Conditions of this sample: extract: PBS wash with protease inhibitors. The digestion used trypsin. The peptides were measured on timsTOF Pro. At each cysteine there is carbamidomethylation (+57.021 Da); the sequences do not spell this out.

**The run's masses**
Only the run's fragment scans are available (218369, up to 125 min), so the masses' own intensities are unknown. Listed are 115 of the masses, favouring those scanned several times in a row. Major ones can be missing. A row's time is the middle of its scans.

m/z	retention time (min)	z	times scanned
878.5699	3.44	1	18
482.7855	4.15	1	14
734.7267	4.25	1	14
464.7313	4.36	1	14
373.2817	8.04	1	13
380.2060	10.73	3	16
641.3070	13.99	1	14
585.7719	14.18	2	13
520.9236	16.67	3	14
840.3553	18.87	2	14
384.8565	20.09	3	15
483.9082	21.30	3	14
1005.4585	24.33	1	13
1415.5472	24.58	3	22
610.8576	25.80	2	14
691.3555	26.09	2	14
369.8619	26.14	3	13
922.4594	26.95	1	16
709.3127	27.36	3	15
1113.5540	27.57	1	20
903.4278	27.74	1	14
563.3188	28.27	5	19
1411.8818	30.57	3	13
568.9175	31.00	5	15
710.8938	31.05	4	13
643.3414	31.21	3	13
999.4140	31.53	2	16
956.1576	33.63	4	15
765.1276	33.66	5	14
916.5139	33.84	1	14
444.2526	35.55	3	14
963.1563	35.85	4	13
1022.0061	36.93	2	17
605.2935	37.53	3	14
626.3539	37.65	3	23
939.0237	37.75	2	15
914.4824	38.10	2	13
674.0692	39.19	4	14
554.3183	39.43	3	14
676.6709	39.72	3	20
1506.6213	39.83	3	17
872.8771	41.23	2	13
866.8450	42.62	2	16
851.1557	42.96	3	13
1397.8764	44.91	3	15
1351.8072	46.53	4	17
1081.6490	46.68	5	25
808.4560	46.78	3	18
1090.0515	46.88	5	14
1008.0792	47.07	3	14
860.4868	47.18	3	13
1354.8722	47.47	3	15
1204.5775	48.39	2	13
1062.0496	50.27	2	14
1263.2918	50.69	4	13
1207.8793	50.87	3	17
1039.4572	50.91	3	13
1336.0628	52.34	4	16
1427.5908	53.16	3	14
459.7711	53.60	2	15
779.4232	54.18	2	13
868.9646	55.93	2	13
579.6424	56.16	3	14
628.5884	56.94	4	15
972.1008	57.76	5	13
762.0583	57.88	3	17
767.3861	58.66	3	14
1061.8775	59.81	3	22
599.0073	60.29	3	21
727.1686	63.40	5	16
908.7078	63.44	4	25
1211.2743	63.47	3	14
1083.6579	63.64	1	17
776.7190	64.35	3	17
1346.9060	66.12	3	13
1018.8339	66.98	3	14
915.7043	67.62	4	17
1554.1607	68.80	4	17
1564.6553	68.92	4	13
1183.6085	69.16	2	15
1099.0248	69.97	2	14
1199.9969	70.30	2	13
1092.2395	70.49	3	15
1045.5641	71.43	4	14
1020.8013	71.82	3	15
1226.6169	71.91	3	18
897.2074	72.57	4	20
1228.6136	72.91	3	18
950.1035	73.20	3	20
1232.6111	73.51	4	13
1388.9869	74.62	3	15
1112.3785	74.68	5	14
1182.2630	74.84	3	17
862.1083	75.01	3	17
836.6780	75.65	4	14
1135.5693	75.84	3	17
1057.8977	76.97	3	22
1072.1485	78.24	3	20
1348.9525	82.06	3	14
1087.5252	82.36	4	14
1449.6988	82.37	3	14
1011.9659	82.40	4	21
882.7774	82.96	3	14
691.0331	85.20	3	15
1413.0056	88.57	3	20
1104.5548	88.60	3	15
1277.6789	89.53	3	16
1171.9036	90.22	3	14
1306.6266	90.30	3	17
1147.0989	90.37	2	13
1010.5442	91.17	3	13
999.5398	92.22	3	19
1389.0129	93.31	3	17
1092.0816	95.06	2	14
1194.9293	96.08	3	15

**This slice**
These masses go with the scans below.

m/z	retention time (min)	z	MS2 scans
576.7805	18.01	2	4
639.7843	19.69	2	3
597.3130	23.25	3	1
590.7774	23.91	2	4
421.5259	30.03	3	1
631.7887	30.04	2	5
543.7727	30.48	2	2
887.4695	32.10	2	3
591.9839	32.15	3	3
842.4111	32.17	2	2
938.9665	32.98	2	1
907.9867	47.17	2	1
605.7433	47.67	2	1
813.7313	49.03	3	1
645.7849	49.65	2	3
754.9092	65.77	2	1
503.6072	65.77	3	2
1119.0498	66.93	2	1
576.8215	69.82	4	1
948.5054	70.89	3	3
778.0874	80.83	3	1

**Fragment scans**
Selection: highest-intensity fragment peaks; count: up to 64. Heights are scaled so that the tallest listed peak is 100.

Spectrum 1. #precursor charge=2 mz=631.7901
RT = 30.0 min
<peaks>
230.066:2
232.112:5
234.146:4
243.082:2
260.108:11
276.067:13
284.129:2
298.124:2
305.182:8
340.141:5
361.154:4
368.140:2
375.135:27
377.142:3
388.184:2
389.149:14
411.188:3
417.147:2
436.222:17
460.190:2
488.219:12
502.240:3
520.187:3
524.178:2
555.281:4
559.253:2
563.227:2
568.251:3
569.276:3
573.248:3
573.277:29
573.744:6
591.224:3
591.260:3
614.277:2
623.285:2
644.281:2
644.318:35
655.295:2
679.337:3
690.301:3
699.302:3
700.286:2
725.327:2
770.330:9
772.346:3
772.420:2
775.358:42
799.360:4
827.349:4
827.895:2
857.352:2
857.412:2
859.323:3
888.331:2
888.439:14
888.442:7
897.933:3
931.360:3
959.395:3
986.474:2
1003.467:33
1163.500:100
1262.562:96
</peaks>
Candidates, best first:
1. VCDLMAHMASK - very strong
Peak identities:
| m/z | ion |
|---|---|
| 234.146 | y2 |
| 305.182 | y3 |
| 436.222 | y4 |
| 573.277 | y5 |
| 644.318 | y6 |
| 775.358 | y7 |
| 388.184 | y7++ |
| 888.442 | y8 |
| 1003.467 | y9 |
| 502.240 | y9++ |
| 1163.500 | y10 |
| 260.108 | b2 |
| 375.135 | b3 |
| 488.219 | b4 |
| 690.301 | b6 |
| 827.349 | b7 |
| 573.248 | y10-H2O++ |
| 573.744 | y10-NH3++ |
| 232.112 | a2 |
| 799.360 | a7 |
| 623.285 | precursor-NH3++ |
| 1262.562 | precursor |
| 276.067 | CD internal |
| 389.149 | CDL internal |
| 520.187 | CDLM internal |

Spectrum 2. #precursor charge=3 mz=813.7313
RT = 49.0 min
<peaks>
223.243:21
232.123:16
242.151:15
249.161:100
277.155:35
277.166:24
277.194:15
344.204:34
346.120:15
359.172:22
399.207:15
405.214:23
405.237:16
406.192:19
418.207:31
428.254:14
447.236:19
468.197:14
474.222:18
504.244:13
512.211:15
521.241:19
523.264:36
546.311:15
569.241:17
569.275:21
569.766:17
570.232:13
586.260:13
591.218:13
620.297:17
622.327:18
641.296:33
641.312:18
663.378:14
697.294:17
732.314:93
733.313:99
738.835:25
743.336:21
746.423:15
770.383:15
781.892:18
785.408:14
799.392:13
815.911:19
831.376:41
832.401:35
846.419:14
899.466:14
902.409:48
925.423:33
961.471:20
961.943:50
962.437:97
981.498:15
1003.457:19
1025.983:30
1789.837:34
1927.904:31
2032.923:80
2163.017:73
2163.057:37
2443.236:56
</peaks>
Candidates, best first:
1. LYLQMNSLKTEDTAVYYCAR - strong
Peak identities:
| m/z | ion |
|---|---|
| 406.192 | y3 |
| 569.241 | y4 |
| 732.314 | y5 |
| 831.376 | y6 |
| 902.409 | y7 |
| 1003.457 | y8 |
| 738.835 | y12++ |
| 2163.017 | y18 |
| 277.155 | b2 |
| 2032.923 | y17-NH3 |
| 832.401 | b7-H2O |
| 249.161 | a2 |
| 346.120 | TED internal |

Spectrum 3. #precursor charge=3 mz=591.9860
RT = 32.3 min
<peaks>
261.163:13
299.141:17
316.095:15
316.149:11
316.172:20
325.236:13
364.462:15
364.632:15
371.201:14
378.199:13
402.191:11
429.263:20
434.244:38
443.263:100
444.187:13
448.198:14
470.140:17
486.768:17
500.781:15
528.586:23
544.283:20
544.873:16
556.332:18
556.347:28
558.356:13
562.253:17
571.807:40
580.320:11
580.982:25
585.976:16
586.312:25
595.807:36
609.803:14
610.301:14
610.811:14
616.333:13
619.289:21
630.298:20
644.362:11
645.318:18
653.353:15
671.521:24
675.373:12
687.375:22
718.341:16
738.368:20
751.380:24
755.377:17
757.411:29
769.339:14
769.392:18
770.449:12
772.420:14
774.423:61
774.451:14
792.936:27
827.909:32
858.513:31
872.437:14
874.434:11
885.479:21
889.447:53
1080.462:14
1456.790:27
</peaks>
Candidates, best first:
1. KLEKGESIDSMIPAQK - strong
Peak identities:
| m/z | ion |
|---|---|
| 443.263 | y4 |
| 687.375 | y6 |
| 774.423 | y7 |
| 889.447 | y8 |
| 556.347 | b5 |
| 772.420 | b7 |
| 544.283 | b10++ |
| 609.803 | b11++ |
| 378.199 | b7-NH3++ |
| 434.244 | b8-H2O++ |
| 585.976 | precursor-H2O+++ |
| 586.312 | precursor-NH3+++ |
| 316.149 | SID internal |
| 610.301 | b11++ isotope |

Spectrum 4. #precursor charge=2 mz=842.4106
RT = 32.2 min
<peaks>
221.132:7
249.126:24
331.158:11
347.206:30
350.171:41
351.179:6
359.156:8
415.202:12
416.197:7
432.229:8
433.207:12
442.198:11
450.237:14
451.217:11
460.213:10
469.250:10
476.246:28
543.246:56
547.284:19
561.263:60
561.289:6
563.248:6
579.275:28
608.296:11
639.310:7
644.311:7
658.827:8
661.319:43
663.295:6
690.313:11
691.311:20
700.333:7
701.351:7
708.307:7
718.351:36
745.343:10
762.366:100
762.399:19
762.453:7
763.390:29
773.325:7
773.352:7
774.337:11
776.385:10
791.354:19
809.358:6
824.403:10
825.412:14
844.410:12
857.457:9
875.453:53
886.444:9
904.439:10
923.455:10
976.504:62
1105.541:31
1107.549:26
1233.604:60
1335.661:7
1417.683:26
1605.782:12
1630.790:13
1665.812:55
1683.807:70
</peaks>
Candidates, best first:
1. TFTTQETITNAETAR - very strong
Peak identities:
| m/z | ion |
|---|---|
| 347.206 | y3 |
| 476.246 | y4 |
| 547.284 | y5 |
| 661.319 | y6 |
| 762.366 | y7 |
| 875.453 | y8 |
| 976.504 | y9 |
| 1105.541 | y10 |
| 1233.604 | y11 |
| 718.351 | y13++ |
| 249.126 | b2 |
| 350.171 | b3 |
| 451.217 | b4 |
| 579.275 | b5 |
| 708.307 | b6 |
| 809.358 | b7 |
| 644.311 | y6-NH3 |
| 745.343 | y7-NH3 |
| 857.457 | y8-H2O |
| 608.296 | y11-H2O++ |
| 658.827 | y12-H2O++ |
| 1417.683 | y13-H2O |
| 433.207 | b4-H2O |
| 561.263 | b5-H2O |
| 690.313 | b6-H2O |
| 791.354 | b7-H2O |
| 904.439 | b8-H2O |
| 221.132 | a2 |
| 1683.807 | precursor |
| 331.158 | TTQ internal |
| 359.156 | TQE internal |

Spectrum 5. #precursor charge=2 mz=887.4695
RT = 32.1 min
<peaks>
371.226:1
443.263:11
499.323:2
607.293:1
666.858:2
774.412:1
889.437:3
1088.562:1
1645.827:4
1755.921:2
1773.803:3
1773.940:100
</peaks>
Same neutral mass as scan 3, at another charge and at about the same time. The peaks in common include scan 3's y4, y7 and y8.
Candidates, best first:
1. KLEKGESIDSMIPAQK - strong
Peak identities:
| m/z | ion |
|---|---|
| 443.263 | y4 |
| 774.412 | y7 |
| 889.437 | y8 |
| 1645.827 | y15 |
| 371.226 | b3 |
| 499.323 | b4 |

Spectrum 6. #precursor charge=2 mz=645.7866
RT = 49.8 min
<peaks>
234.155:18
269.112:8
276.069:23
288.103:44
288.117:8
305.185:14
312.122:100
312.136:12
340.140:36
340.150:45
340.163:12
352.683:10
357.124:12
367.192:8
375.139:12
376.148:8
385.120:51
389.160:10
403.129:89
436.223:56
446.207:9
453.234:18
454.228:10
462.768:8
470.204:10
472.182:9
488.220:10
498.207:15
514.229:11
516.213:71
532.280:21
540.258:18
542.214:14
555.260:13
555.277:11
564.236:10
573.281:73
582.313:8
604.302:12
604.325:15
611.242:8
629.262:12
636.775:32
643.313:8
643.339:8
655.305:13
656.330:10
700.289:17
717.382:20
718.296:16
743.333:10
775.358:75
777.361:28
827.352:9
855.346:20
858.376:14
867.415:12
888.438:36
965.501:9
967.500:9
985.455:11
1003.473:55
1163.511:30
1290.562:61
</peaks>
Against scan 1, the neutral mass is about 27.99 Da heavier. Shared peaks include scan 1's y3, y4, y5, y7, y8, y9 and y10. Shifted by that mass: scan 1's b2 to 288.103, b3 to 403.129, b4 to 516.213, b6 to 718.296, b7 to 855.346.
Candidates, best first:
1. [Formyl]-VCDLMAHMASK - strong
Peak identities:
| m/z | ion |
|---|---|
| 305.185 | y3 |
| 436.223 | y4 |
| 573.281 | y5 |
| 775.358 | y7 |
| 888.438 | y8 |
| 1003.473 | y9 |
| 1163.511 | y10 |
| 288.103 | b2 |
| 403.129 | b3 |
| 516.213 | b4 |
| 718.296 | b6 |
| 855.346 | b7 |
| 555.277 | y5-H2O |
| 985.455 | y9-H2O |
| 385.120 | b3-H2O |
| 498.207 | b4-H2O |
| 700.289 | b6-H2O |
| 375.139 | a3 |
| 488.220 | a4 |
| 827.352 | a7 |
| 636.775 | precursor-H2O++ |
| 1290.562 | precursor |

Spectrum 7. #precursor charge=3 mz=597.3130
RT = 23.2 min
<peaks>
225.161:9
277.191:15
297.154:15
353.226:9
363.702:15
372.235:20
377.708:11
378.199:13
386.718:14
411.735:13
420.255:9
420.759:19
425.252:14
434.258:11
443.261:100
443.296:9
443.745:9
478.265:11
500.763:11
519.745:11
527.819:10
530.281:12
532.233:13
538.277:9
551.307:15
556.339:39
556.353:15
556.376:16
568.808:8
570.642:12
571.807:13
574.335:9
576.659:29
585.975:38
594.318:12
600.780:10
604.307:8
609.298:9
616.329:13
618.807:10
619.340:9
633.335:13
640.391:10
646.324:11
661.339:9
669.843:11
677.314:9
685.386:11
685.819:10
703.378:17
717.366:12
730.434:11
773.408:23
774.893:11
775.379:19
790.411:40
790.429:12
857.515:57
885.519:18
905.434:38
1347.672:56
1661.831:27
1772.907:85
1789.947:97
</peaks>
Against scan 3, this peptide measures about 15.98 Da heavier. Recurring here: scan 3's b5 and y4. Shifted by that mass: scan 3's y7 to 790.411, y8 to 905.434.
Candidates, best first:
1. KLEKGESIDSM[Oxidation]IPAQK - very strong
Peak identities:
| m/z | ion |
|---|---|
| 443.261 | y4 |
| 703.378 | y6 |
| 790.411 | y7 |
| 905.434 | y8 |
| 646.324 | y12++ |
| 774.893 | y14++ |
| 1661.831 | y15 |
| 556.339 | b5 |
| 685.386 | b6 |
| 386.718 | b7++ |
| 885.519 | b8 |
| 500.763 | b9++ |
| 1347.672 | b12 |
| 425.252 | y4-H2O |
| 225.161 | b2-NH3 |
| 377.708 | b7-H2O++ |
| 378.199 | b7-NH3++ |
| 434.258 | b8-H2O++ |
| 609.298 | b11-NH3++ |
| 297.154 | PAQ internal |

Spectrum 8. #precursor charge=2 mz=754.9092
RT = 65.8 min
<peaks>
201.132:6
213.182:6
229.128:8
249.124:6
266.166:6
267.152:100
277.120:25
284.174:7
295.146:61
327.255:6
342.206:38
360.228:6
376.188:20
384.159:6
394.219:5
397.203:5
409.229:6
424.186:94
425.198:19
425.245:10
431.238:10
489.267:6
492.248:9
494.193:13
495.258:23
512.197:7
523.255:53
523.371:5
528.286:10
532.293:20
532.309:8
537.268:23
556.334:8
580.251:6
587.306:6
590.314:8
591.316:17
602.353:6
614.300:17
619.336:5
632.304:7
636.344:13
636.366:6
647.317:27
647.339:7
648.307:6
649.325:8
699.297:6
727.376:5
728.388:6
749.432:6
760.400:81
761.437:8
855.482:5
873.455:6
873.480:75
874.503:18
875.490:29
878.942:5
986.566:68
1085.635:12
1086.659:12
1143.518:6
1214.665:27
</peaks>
Candidates, best first:
1. FFEVILIDTFHK - very strong
Peak identities:
| m/z | ion |
|---|---|
| 284.174 | y2 |
| 431.238 | y3 |
| 532.293 | y4 |
| 647.317 | y5 |
| 760.400 | y6 |
| 873.480 | y7 |
| 986.566 | y8 |
| 1085.635 | y9 |
| 1214.665 | y10 |
| 295.146 | b2 |
| 424.186 | b3 |
| 523.255 | b4 |
| 636.344 | b5 |
| 749.432 | b6 |
| 855.482 | y7-H2O |
| 267.152 | a2 |
| 495.258 | a4 |
| 249.124 | TF internal |
| 277.120 | FE internal |
| 342.206 | EVI internal |
| 376.188 | FEV internal |

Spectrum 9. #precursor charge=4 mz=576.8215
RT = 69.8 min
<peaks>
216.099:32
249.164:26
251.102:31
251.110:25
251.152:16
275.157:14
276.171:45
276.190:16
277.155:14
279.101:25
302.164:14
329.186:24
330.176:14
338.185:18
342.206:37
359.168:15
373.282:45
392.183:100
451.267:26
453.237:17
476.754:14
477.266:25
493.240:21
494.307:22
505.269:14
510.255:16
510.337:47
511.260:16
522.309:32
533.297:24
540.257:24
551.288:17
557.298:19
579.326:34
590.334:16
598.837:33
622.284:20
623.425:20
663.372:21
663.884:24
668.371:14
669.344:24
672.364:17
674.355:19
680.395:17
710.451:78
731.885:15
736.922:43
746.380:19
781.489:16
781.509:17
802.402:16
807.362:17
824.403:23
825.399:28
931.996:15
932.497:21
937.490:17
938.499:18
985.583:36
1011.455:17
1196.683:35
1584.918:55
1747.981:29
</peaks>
Candidates, best first:
1. SQILDYLFKPNFGASLHILK - very strong
Peak identities:
| m/z | ion |
|---|---|
| 373.282 | y3 |
| 510.337 | y4 |
| 623.425 | y5 |
| 710.451 | y6 |
| 781.489 | y7 |
| 985.583 | y9 |
| 1196.683 | y11 |
| 598.837 | y11++ |
| 1584.918 | y14 |
| 1747.981 | y15 |
| 931.996 | y16++ |
| 216.099 | b2 |
| 329.186 | b3 |
| 557.298 | b5 |
| 590.334 | y11-NH3++ |
| 540.257 | b5-NH3 |
| 359.168 | PNF internal |
| 392.183 | LDY internal |
| 451.267 | SLHI internal |
| 932.497 | y16++ isotope |

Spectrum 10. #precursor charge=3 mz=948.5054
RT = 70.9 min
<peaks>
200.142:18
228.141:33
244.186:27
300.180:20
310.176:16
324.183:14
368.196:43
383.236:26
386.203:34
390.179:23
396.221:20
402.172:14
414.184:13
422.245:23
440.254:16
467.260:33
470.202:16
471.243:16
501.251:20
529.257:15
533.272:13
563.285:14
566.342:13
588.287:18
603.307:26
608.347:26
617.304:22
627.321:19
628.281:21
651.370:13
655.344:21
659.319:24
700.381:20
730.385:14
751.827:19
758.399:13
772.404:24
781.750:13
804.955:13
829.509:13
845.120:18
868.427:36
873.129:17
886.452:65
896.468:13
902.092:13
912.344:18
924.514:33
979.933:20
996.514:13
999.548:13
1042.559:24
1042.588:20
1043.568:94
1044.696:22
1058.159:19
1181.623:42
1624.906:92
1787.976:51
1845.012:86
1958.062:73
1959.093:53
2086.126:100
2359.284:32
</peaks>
Candidates, best first:
1. NIASVCLQIGYPTLASIPHTIINGYK - strong
Peak identities:
| m/z | ion |
|---|---|
| 310.176 | y2 |
| 1042.559 | y9 |
| 1624.906 | y15 |
| 1787.976 | y16 |
| 1845.012 | y17 |
| 1958.062 | y18 |
| 2086.126 | y19 |
| 1043.568 | y19++ |
| 2359.284 | y21 |
| 386.203 | b4 |
| 758.399 | b7 |
| 886.452 | b8 |
| 999.548 | b9 |
| 396.221 | y7-NH3++ |
| 368.196 | b4-H2O |
| 467.260 | b5-H2O |
| 628.281 | b6-NH3 |
| 868.427 | b8-H2O |
| 200.142 | a2 |
| 501.251 | VCLQ internal |

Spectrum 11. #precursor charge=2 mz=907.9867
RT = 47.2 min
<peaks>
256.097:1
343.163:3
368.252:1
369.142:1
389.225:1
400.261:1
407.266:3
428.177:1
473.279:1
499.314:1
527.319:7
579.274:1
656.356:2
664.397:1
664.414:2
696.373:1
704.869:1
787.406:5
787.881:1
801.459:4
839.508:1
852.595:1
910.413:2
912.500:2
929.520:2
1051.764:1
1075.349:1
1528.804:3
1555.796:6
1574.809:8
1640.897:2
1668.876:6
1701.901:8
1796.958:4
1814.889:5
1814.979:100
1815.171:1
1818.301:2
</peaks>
Candidates, best first:
1. LKGE[Methyl]AMD[Methyl]LQHGSLFLK - weak
2. LK[Methyl]GE[Methyl]AMDLQHGSLFLK - very weak
Peak identities under the best match:
| m/z | ion |
|---|---|
| 407.266 | y3 |
| 664.397 | y6 |
| 801.459 | y7 |
| 929.520 | y8 |
| 787.406 | y14++ |
| 1701.901 | y15 |
| 704.869 | b13++ |
| 1555.796 | b14 |
| 1668.876 | b15 |
| 912.500 | y8-NH3 |
| 1814.979 | precursor |

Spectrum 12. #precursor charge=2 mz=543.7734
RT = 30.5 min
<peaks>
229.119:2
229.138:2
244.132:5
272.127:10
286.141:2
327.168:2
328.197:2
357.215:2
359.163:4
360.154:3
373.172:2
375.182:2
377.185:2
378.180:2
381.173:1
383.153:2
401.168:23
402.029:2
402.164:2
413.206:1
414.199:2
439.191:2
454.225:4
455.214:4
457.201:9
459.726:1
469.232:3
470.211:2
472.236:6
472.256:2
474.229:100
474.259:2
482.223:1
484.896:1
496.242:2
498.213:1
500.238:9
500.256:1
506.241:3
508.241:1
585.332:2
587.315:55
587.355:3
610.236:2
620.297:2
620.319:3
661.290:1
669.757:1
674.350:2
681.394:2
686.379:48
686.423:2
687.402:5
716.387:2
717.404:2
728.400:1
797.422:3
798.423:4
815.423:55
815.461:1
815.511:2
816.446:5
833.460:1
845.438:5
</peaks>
Candidates, best first:
1. DGVEVLPSDR - very strong
Peak identities:
| m/z | ion |
|---|---|
| 377.185 | y3 |
| 474.229 | y4 |
| 587.315 | y5 |
| 686.379 | y6 |
| 815.423 | y7 |
| 272.127 | b3 |
| 401.168 | b4 |
| 500.238 | b5 |
| 359.163 | y3-H2O |
| 360.154 | y3-NH3 |
| 457.201 | y4-NH3 |
| 797.422 | y7-H2O |
| 383.153 | b4-H2O |
| 482.223 | b5-H2O |
| 244.132 | a3 |
| 373.172 | a4 |
| 229.119 | VE internal |
| 286.141 | GVE internal |
| 413.206 | LPSD internal |

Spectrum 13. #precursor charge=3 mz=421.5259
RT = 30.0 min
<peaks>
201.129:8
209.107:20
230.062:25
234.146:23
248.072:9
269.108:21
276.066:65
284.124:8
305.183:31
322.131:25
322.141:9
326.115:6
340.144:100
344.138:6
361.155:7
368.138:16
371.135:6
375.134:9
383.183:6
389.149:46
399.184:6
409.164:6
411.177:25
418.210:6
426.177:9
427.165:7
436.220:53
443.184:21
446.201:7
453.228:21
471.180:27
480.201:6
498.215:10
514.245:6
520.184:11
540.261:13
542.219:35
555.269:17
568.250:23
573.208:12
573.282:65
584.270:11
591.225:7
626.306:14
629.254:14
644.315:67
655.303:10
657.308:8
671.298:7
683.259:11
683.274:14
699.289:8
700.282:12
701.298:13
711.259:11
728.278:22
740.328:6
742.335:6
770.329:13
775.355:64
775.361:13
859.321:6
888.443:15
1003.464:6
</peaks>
Same neutral mass as scan 1, in a different charge state and at about the same time. The peaks in common include that scan's y2, y3, y4, y5, y6, y7, y8 and y9.
Candidates, best first:
1. VCDLMAHMASK - very strong
Peak identities:
| m/z | ion |
|---|---|
| 234.146 | y2 |
| 305.183 | y3 |
| 436.220 | y4 |
| 573.282 | y5 |
| 644.315 | y6 |
| 775.361 | y7 |
| 888.443 | y8 |
| 1003.464 | y9 |
| 375.134 | b3 |
| 418.210 | y4-H2O |
| 555.269 | y5-H2O |
| 626.306 | y6-H2O |
| 340.144 | MAH internal |
| 389.149 | CDL internal |
| 453.228 | LMAH internal |

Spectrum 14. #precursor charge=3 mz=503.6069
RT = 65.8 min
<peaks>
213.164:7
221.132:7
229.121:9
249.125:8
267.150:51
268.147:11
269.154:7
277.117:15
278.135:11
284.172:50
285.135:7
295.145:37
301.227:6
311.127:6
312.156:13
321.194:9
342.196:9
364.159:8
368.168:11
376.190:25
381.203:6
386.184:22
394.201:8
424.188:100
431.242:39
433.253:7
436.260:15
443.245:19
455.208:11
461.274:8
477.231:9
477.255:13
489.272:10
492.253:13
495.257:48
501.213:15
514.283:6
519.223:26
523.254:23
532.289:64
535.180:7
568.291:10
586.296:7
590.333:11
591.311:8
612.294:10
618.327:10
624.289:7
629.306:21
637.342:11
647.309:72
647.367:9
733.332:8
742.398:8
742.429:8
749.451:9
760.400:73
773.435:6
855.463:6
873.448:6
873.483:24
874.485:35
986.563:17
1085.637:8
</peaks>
The same neutral mass as scan 8, in a different charge state and at about the same time. Shared peaks include that scan's y2, y3, y4, y5, y6, y7, y8 and y9.
Candidates, best first:
1. FFEVILIDTFHK - very strong
Peak identities:
| m/z | ion |
|---|---|
| 284.172 | y2 |
| 431.242 | y3 |
| 532.289 | y4 |
| 647.309 | y5 |
| 760.400 | y6 |
| 873.483 | y7 |
| 986.563 | y8 |
| 1085.637 | y9 |
| 295.145 | b2 |
| 424.188 | b3 |
| 523.254 | b4 |
| 514.283 | y4-H2O |
| 629.306 | y5-H2O |
| 618.327 | b5-H2O |
| 267.150 | a2 |
| 229.121 | EV internal |
| 249.125 | TF internal |
| 277.117 | FE internal |
| 285.135 | FH internal |
| 376.190 | FEV internal |
| 386.184 | TFH internal |
| 489.272 | FEVI internal |
| 501.213 | DTFH internal |

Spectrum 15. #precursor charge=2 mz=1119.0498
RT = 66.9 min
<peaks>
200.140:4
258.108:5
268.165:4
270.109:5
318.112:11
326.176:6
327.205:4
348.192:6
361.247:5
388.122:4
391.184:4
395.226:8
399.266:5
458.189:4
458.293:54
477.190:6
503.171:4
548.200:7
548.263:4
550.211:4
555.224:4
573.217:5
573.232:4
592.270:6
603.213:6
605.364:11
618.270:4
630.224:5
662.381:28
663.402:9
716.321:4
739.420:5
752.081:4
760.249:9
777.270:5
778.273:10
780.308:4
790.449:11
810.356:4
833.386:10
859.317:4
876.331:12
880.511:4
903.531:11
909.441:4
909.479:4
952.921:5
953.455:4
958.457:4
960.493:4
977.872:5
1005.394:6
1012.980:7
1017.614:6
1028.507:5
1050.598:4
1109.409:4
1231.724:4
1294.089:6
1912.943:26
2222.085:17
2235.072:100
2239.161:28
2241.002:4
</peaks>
Candidates, best first:
1. MDATENDVEDLTIQGFPTIK - strong
Peak identities:
| m/z | ion |
|---|---|
| 361.247 | y3 |
| 458.293 | y4 |
| 605.364 | y5 |
| 662.381 | y6 |
| 790.449 | y7 |
| 903.531 | y8 |
| 960.493 | y17++ |
| 318.112 | b3 |
| 548.200 | b5 |
| 777.270 | b7 |
| 876.331 | b8 |
| 1005.394 | b9 |
| 760.249 | b7-NH3 |
| 859.317 | b8-NH3 |
| 458.189 | ENDV internal |

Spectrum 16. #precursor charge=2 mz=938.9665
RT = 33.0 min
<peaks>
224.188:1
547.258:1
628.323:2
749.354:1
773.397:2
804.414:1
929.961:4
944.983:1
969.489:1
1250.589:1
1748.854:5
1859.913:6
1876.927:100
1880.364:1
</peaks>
Candidates, best first:
1. KGQTCVVHYVGSLTDGR - weak
Peak identities:
| m/z | ion |
|---|---|
| 804.414 | y8 |
| 1748.854 | y16 |
| 773.397 | b7 |
| 929.961 | precursor-H2O++ |
| 1876.927 | precursor |

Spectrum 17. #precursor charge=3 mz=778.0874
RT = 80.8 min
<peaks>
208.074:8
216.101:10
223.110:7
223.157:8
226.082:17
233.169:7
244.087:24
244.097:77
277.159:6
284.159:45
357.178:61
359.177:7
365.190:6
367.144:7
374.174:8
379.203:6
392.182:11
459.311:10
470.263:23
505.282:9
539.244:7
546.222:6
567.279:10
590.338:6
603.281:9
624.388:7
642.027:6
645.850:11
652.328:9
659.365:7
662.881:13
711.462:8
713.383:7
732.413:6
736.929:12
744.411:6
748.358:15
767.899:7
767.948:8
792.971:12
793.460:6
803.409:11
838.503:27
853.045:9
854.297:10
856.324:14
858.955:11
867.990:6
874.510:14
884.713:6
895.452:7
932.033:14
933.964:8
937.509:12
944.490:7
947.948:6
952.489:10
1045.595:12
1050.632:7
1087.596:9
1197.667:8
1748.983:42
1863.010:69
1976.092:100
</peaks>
Candidates, best first:
1. [Formyl]-SQILDYLFKPNFGASLHILK - very weak
Peak identities:
| m/z | ion |
|---|---|
| 838.503 | y8 |
| 662.881 | y12++ |
| 792.971 | y14++ |
| 874.510 | y15++ |
| 1863.010 | y16 |
| 1976.092 | y17 |
| 244.097 | b2 |
| 357.178 | b3 |
| 470.263 | b4 |
| 748.358 | b6 |
| 590.338 | y11-NH3++ |
| 226.082 | b2-H2O |
| 567.279 | b5-H2O |
| 803.409 | b14-NH3++ |
| 216.101 | a2 |
| 392.182 | LDY internal |

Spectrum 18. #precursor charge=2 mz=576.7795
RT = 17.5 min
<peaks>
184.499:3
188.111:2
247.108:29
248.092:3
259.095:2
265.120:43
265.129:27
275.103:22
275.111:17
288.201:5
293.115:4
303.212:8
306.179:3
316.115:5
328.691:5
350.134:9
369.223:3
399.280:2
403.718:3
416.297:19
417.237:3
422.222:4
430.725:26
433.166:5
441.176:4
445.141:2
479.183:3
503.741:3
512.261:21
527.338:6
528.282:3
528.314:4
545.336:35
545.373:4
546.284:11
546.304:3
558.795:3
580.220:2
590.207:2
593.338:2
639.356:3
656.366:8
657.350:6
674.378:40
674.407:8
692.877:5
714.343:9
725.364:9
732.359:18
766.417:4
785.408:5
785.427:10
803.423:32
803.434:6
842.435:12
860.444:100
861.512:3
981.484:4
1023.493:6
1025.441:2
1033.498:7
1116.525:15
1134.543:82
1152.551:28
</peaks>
Candidates, best first:
1. EYADEELRK - very strong
Peak identities:
| m/z | ion |
|---|---|
| 303.212 | y2 |
| 416.297 | y3 |
| 545.336 | y4 |
| 674.378 | y5 |
| 860.444 | y7 |
| 430.725 | y7++ |
| 1023.493 | y8 |
| 512.261 | y8++ |
| 293.115 | b2 |
| 479.183 | b4 |
| 527.338 | y4-H2O |
| 528.314 | y4-NH3 |
| 656.366 | y5-H2O |
| 657.350 | y5-NH3 |
| 328.691 | y5-H2O++ |
| 842.435 | y7-H2O |
| 503.741 | y8-NH3++ |
| 275.103 | b2-H2O |
| 590.207 | b5-H2O |
| 265.120 | a2 |
| 1152.551 | precursor |
| 316.115 | ADE internal |
| 350.134 | YAD internal |

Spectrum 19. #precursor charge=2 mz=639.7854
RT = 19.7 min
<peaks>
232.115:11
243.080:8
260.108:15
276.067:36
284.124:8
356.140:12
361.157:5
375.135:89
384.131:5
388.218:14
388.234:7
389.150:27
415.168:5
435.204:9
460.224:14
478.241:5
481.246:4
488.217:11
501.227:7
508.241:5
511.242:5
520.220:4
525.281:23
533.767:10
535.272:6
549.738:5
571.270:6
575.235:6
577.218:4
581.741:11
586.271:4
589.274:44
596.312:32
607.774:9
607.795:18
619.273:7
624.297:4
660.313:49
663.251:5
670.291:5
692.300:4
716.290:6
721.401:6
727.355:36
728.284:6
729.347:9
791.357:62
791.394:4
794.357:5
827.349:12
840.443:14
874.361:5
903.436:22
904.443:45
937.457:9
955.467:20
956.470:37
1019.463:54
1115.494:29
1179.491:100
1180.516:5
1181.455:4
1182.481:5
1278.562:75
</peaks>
Relative to scan 1, the neutral mass is about 15.99 Da heavier. The peaks in common include that scan's b2, b3, b4 and b7. Moved by the same mass: that scan's y5 to 589.274, y6 to 660.313, y7 to 791.357, y8 to 904.443, y9 to 1019.463.
Candidates, best first:
1. VCDLMAHM[Oxidation]ASK - very strong
Peak identities:
| m/z | ion |
|---|---|
| 589.274 | y5 |
| 660.313 | y6 |
| 791.357 | y7 |
| 904.443 | y8 |
| 1019.463 | y9 |
| 1179.491 | y10 |
| 260.108 | b2 |
| 375.135 | b3 |
| 488.217 | b4 |
| 827.349 | b7 |
| 388.218 | y4-CH4SO |
| 525.281 | y5-CH4SO |
| 571.270 | y5-H2O |
| 596.312 | y6-CH4SO |
| 727.355 | y7-CH4SO |
| 840.443 | y8-CH4SO |
| 955.467 | y9-CH4SO |
| 501.227 | y9-H2O++ |
| 1115.494 | y10-CH4SO |
| 581.741 | y10-NH3++ |
| 232.115 | a2 |
| 460.224 | a4 |
| 1278.562 | precursor |
| 276.067 | CD internal |
| 356.140 | AHM[Oxidation] internal |
| 389.150 | CDL internal |

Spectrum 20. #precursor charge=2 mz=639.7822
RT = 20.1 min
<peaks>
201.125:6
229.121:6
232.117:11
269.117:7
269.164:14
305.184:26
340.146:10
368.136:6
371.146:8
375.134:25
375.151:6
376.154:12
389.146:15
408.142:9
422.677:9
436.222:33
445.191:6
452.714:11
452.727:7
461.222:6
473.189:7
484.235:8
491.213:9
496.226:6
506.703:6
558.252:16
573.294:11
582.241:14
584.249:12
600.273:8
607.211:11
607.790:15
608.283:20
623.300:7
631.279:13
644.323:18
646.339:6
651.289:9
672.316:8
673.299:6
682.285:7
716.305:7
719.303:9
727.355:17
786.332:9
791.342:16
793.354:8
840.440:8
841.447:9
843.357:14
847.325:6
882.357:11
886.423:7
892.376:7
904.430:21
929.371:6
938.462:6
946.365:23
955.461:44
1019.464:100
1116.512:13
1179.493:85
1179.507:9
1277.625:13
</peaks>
The same precursor as scan 19 and at about the same time. A modification may sit on another residue here, which would move the fragments between the two sites. Shared peaks include that scan's b3, y7, y8, y9 and y10.
Candidates, best first:
1. VCDLM[Oxidation]AHMASK - very strong
Peak identities:
| m/z | ion |
|---|---|
| 305.184 | y3 |
| 436.222 | y4 |
| 644.323 | y6 |
| 791.342 | y7 |
| 904.430 | y8 |
| 452.727 | y8++ |
| 1019.464 | y9 |
| 1179.493 | y10 |
| 375.134 | b3 |
| 843.357 | b7 |
| 727.355 | y7-CH4SO |
| 840.440 | y8-CH4SO |
| 886.423 | y8-H2O |
| 955.461 | y9-CH4SO |
| 607.790 | precursor-CH4SO++ |
| 631.279 | precursor-NH3++ |
| 340.146 | AHM internal |
| 376.154 | DLM[Oxidation] internal |

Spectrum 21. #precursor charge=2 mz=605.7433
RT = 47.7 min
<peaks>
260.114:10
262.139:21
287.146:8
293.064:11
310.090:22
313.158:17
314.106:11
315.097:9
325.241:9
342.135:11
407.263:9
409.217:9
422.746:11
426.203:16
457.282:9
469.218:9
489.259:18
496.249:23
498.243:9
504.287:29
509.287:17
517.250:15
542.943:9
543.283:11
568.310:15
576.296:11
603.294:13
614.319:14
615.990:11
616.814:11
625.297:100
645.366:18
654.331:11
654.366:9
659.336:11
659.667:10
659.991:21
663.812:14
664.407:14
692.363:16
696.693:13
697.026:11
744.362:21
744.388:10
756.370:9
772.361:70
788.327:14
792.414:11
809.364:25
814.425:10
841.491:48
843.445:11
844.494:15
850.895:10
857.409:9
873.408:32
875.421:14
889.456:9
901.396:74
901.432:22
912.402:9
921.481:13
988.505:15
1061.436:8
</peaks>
Candidates, best first:
1. [Gln->pyro-Glu]-QRIDEFECM - very strong
Peak identities:
| m/z | ion |
|---|---|
| 310.090 | y2 |
| 496.249 | b4 |
| 625.297 | b5 |
| 772.361 | b6 |
| 901.396 | b7 |
| 1061.436 | b8 |
| 744.362 | a6 |
| 873.408 | a7 |

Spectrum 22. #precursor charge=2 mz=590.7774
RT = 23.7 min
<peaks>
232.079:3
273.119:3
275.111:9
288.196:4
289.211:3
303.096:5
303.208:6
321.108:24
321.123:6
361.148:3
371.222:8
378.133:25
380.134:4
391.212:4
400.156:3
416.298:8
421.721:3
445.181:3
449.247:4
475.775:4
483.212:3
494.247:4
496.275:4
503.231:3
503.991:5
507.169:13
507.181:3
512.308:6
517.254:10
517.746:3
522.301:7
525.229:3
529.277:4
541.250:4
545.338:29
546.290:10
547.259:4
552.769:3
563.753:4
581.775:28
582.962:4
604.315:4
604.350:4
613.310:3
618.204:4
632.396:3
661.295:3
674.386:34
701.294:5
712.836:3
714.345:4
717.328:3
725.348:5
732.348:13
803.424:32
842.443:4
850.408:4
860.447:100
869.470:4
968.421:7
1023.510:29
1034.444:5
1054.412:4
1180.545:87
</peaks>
Relative to scan 18, the neutral mass is about 28.00 Da heavier. The peaks in common include scan 18's y2, y3, y4, y5, y7 and y8. Moved by the same mass: scan 18's b2 to 321.108, b4 to 507.169.
Candidates, best first:
1. [Formyl]-EYADEELRK - strong
Peak identities:
| m/z | ion |
|---|---|
| 303.208 | y2 |
| 416.298 | y3 |
| 545.338 | y4 |
| 674.386 | y5 |
| 860.447 | y7 |
| 1023.510 | y8 |
| 321.108 | b2 |
| 507.169 | b4 |
| 1034.444 | b8 |
| 842.443 | y7-H2O |
| 421.721 | y7-H2O++ |
| 303.096 | b2-H2O |
| 618.204 | b5-H2O |
| 581.775 | precursor-H2O++ |
| 1180.545 | precursor |

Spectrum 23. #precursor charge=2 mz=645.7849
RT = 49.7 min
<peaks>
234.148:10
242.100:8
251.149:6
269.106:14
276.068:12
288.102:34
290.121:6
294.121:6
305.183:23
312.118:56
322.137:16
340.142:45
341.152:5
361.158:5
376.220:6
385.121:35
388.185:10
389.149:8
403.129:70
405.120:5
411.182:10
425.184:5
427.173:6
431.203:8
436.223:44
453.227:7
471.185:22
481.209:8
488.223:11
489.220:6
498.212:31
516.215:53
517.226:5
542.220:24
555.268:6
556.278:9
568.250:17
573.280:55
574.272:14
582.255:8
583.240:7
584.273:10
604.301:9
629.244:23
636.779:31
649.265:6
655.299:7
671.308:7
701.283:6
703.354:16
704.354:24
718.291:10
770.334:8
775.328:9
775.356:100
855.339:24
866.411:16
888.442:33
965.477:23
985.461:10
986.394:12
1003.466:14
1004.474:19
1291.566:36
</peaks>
Same precursor as scan 6 and at about the same time. Shared peaks include scan 6's b6, b7, y3, y4, y5, y7, y8 and y9.
Candidates, best first:
1. [Formyl]-VCDLMAHMASK - strong
Peak identities:
| m/z | ion |
|---|---|
| 234.148 | y2 |
| 305.183 | y3 |
| 436.223 | y4 |
| 573.280 | y5 |
| 775.356 | y7 |
| 388.185 | y7++ |
| 888.442 | y8 |
| 1003.466 | y9 |
| 582.255 | y10++ |
| 288.102 | b2 |
| 403.129 | b3 |
| 516.215 | b4 |
| 718.291 | b6 |
| 855.339 | b7 |
| 986.394 | b8 |
| 555.268 | y5-H2O |
| 985.461 | y9-H2O |
| 385.121 | b3-H2O |
| 629.244 | b5-H2O |
| 636.779 | precursor-H2O++ |
| 269.106 | HM internal |
| 340.142 | MAH internal |
| 389.149 | CDL internal |
| 411.182 | AHMA internal |
| 427.173 | HMAS internal |
| 453.227 | LMAH internal |
| 471.185 | MAHM internal |

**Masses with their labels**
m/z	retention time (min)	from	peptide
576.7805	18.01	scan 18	EYADEELRK
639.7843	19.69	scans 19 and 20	VCDLMAHM[Oxidation]ASK
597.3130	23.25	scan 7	KLEKGESIDSM[Oxidation]IPAQK
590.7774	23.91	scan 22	[Formyl]-EYADEELRK
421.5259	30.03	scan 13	VCDLMAHMASK
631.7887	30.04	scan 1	VCDLMAHMASK
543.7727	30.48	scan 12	DGVEVLPSDR
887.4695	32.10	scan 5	KLEKGESIDSMIPAQK
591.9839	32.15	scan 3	KLEKGESIDSMIPAQK
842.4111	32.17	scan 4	TFTTQETITNAETAR
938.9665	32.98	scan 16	KGQTCVVHYVGSLTDGR (uncertain)
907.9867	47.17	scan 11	LKGE[Methyl]AMD[Methyl]LQHGSLFLK (uncertain)
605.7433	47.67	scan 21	[Gln->pyro-Glu]-QRIDEFECM
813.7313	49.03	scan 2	LYLQMNSLKTEDTAVYYCAR
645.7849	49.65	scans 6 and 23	[Formyl]-VCDLMAHMASK
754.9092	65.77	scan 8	FFEVILIDTFHK
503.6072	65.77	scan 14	FFEVILIDTFHK
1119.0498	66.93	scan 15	MDATENDVEDLTIQGFPTIK
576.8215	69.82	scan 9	SQILDYLFKPNFGASLHILK
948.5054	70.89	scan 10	NIASVCLQIGYPTLASIPHTIINGYK
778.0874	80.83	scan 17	[Formyl]-SQILDYLFKPNFGASLHILK (only a guess)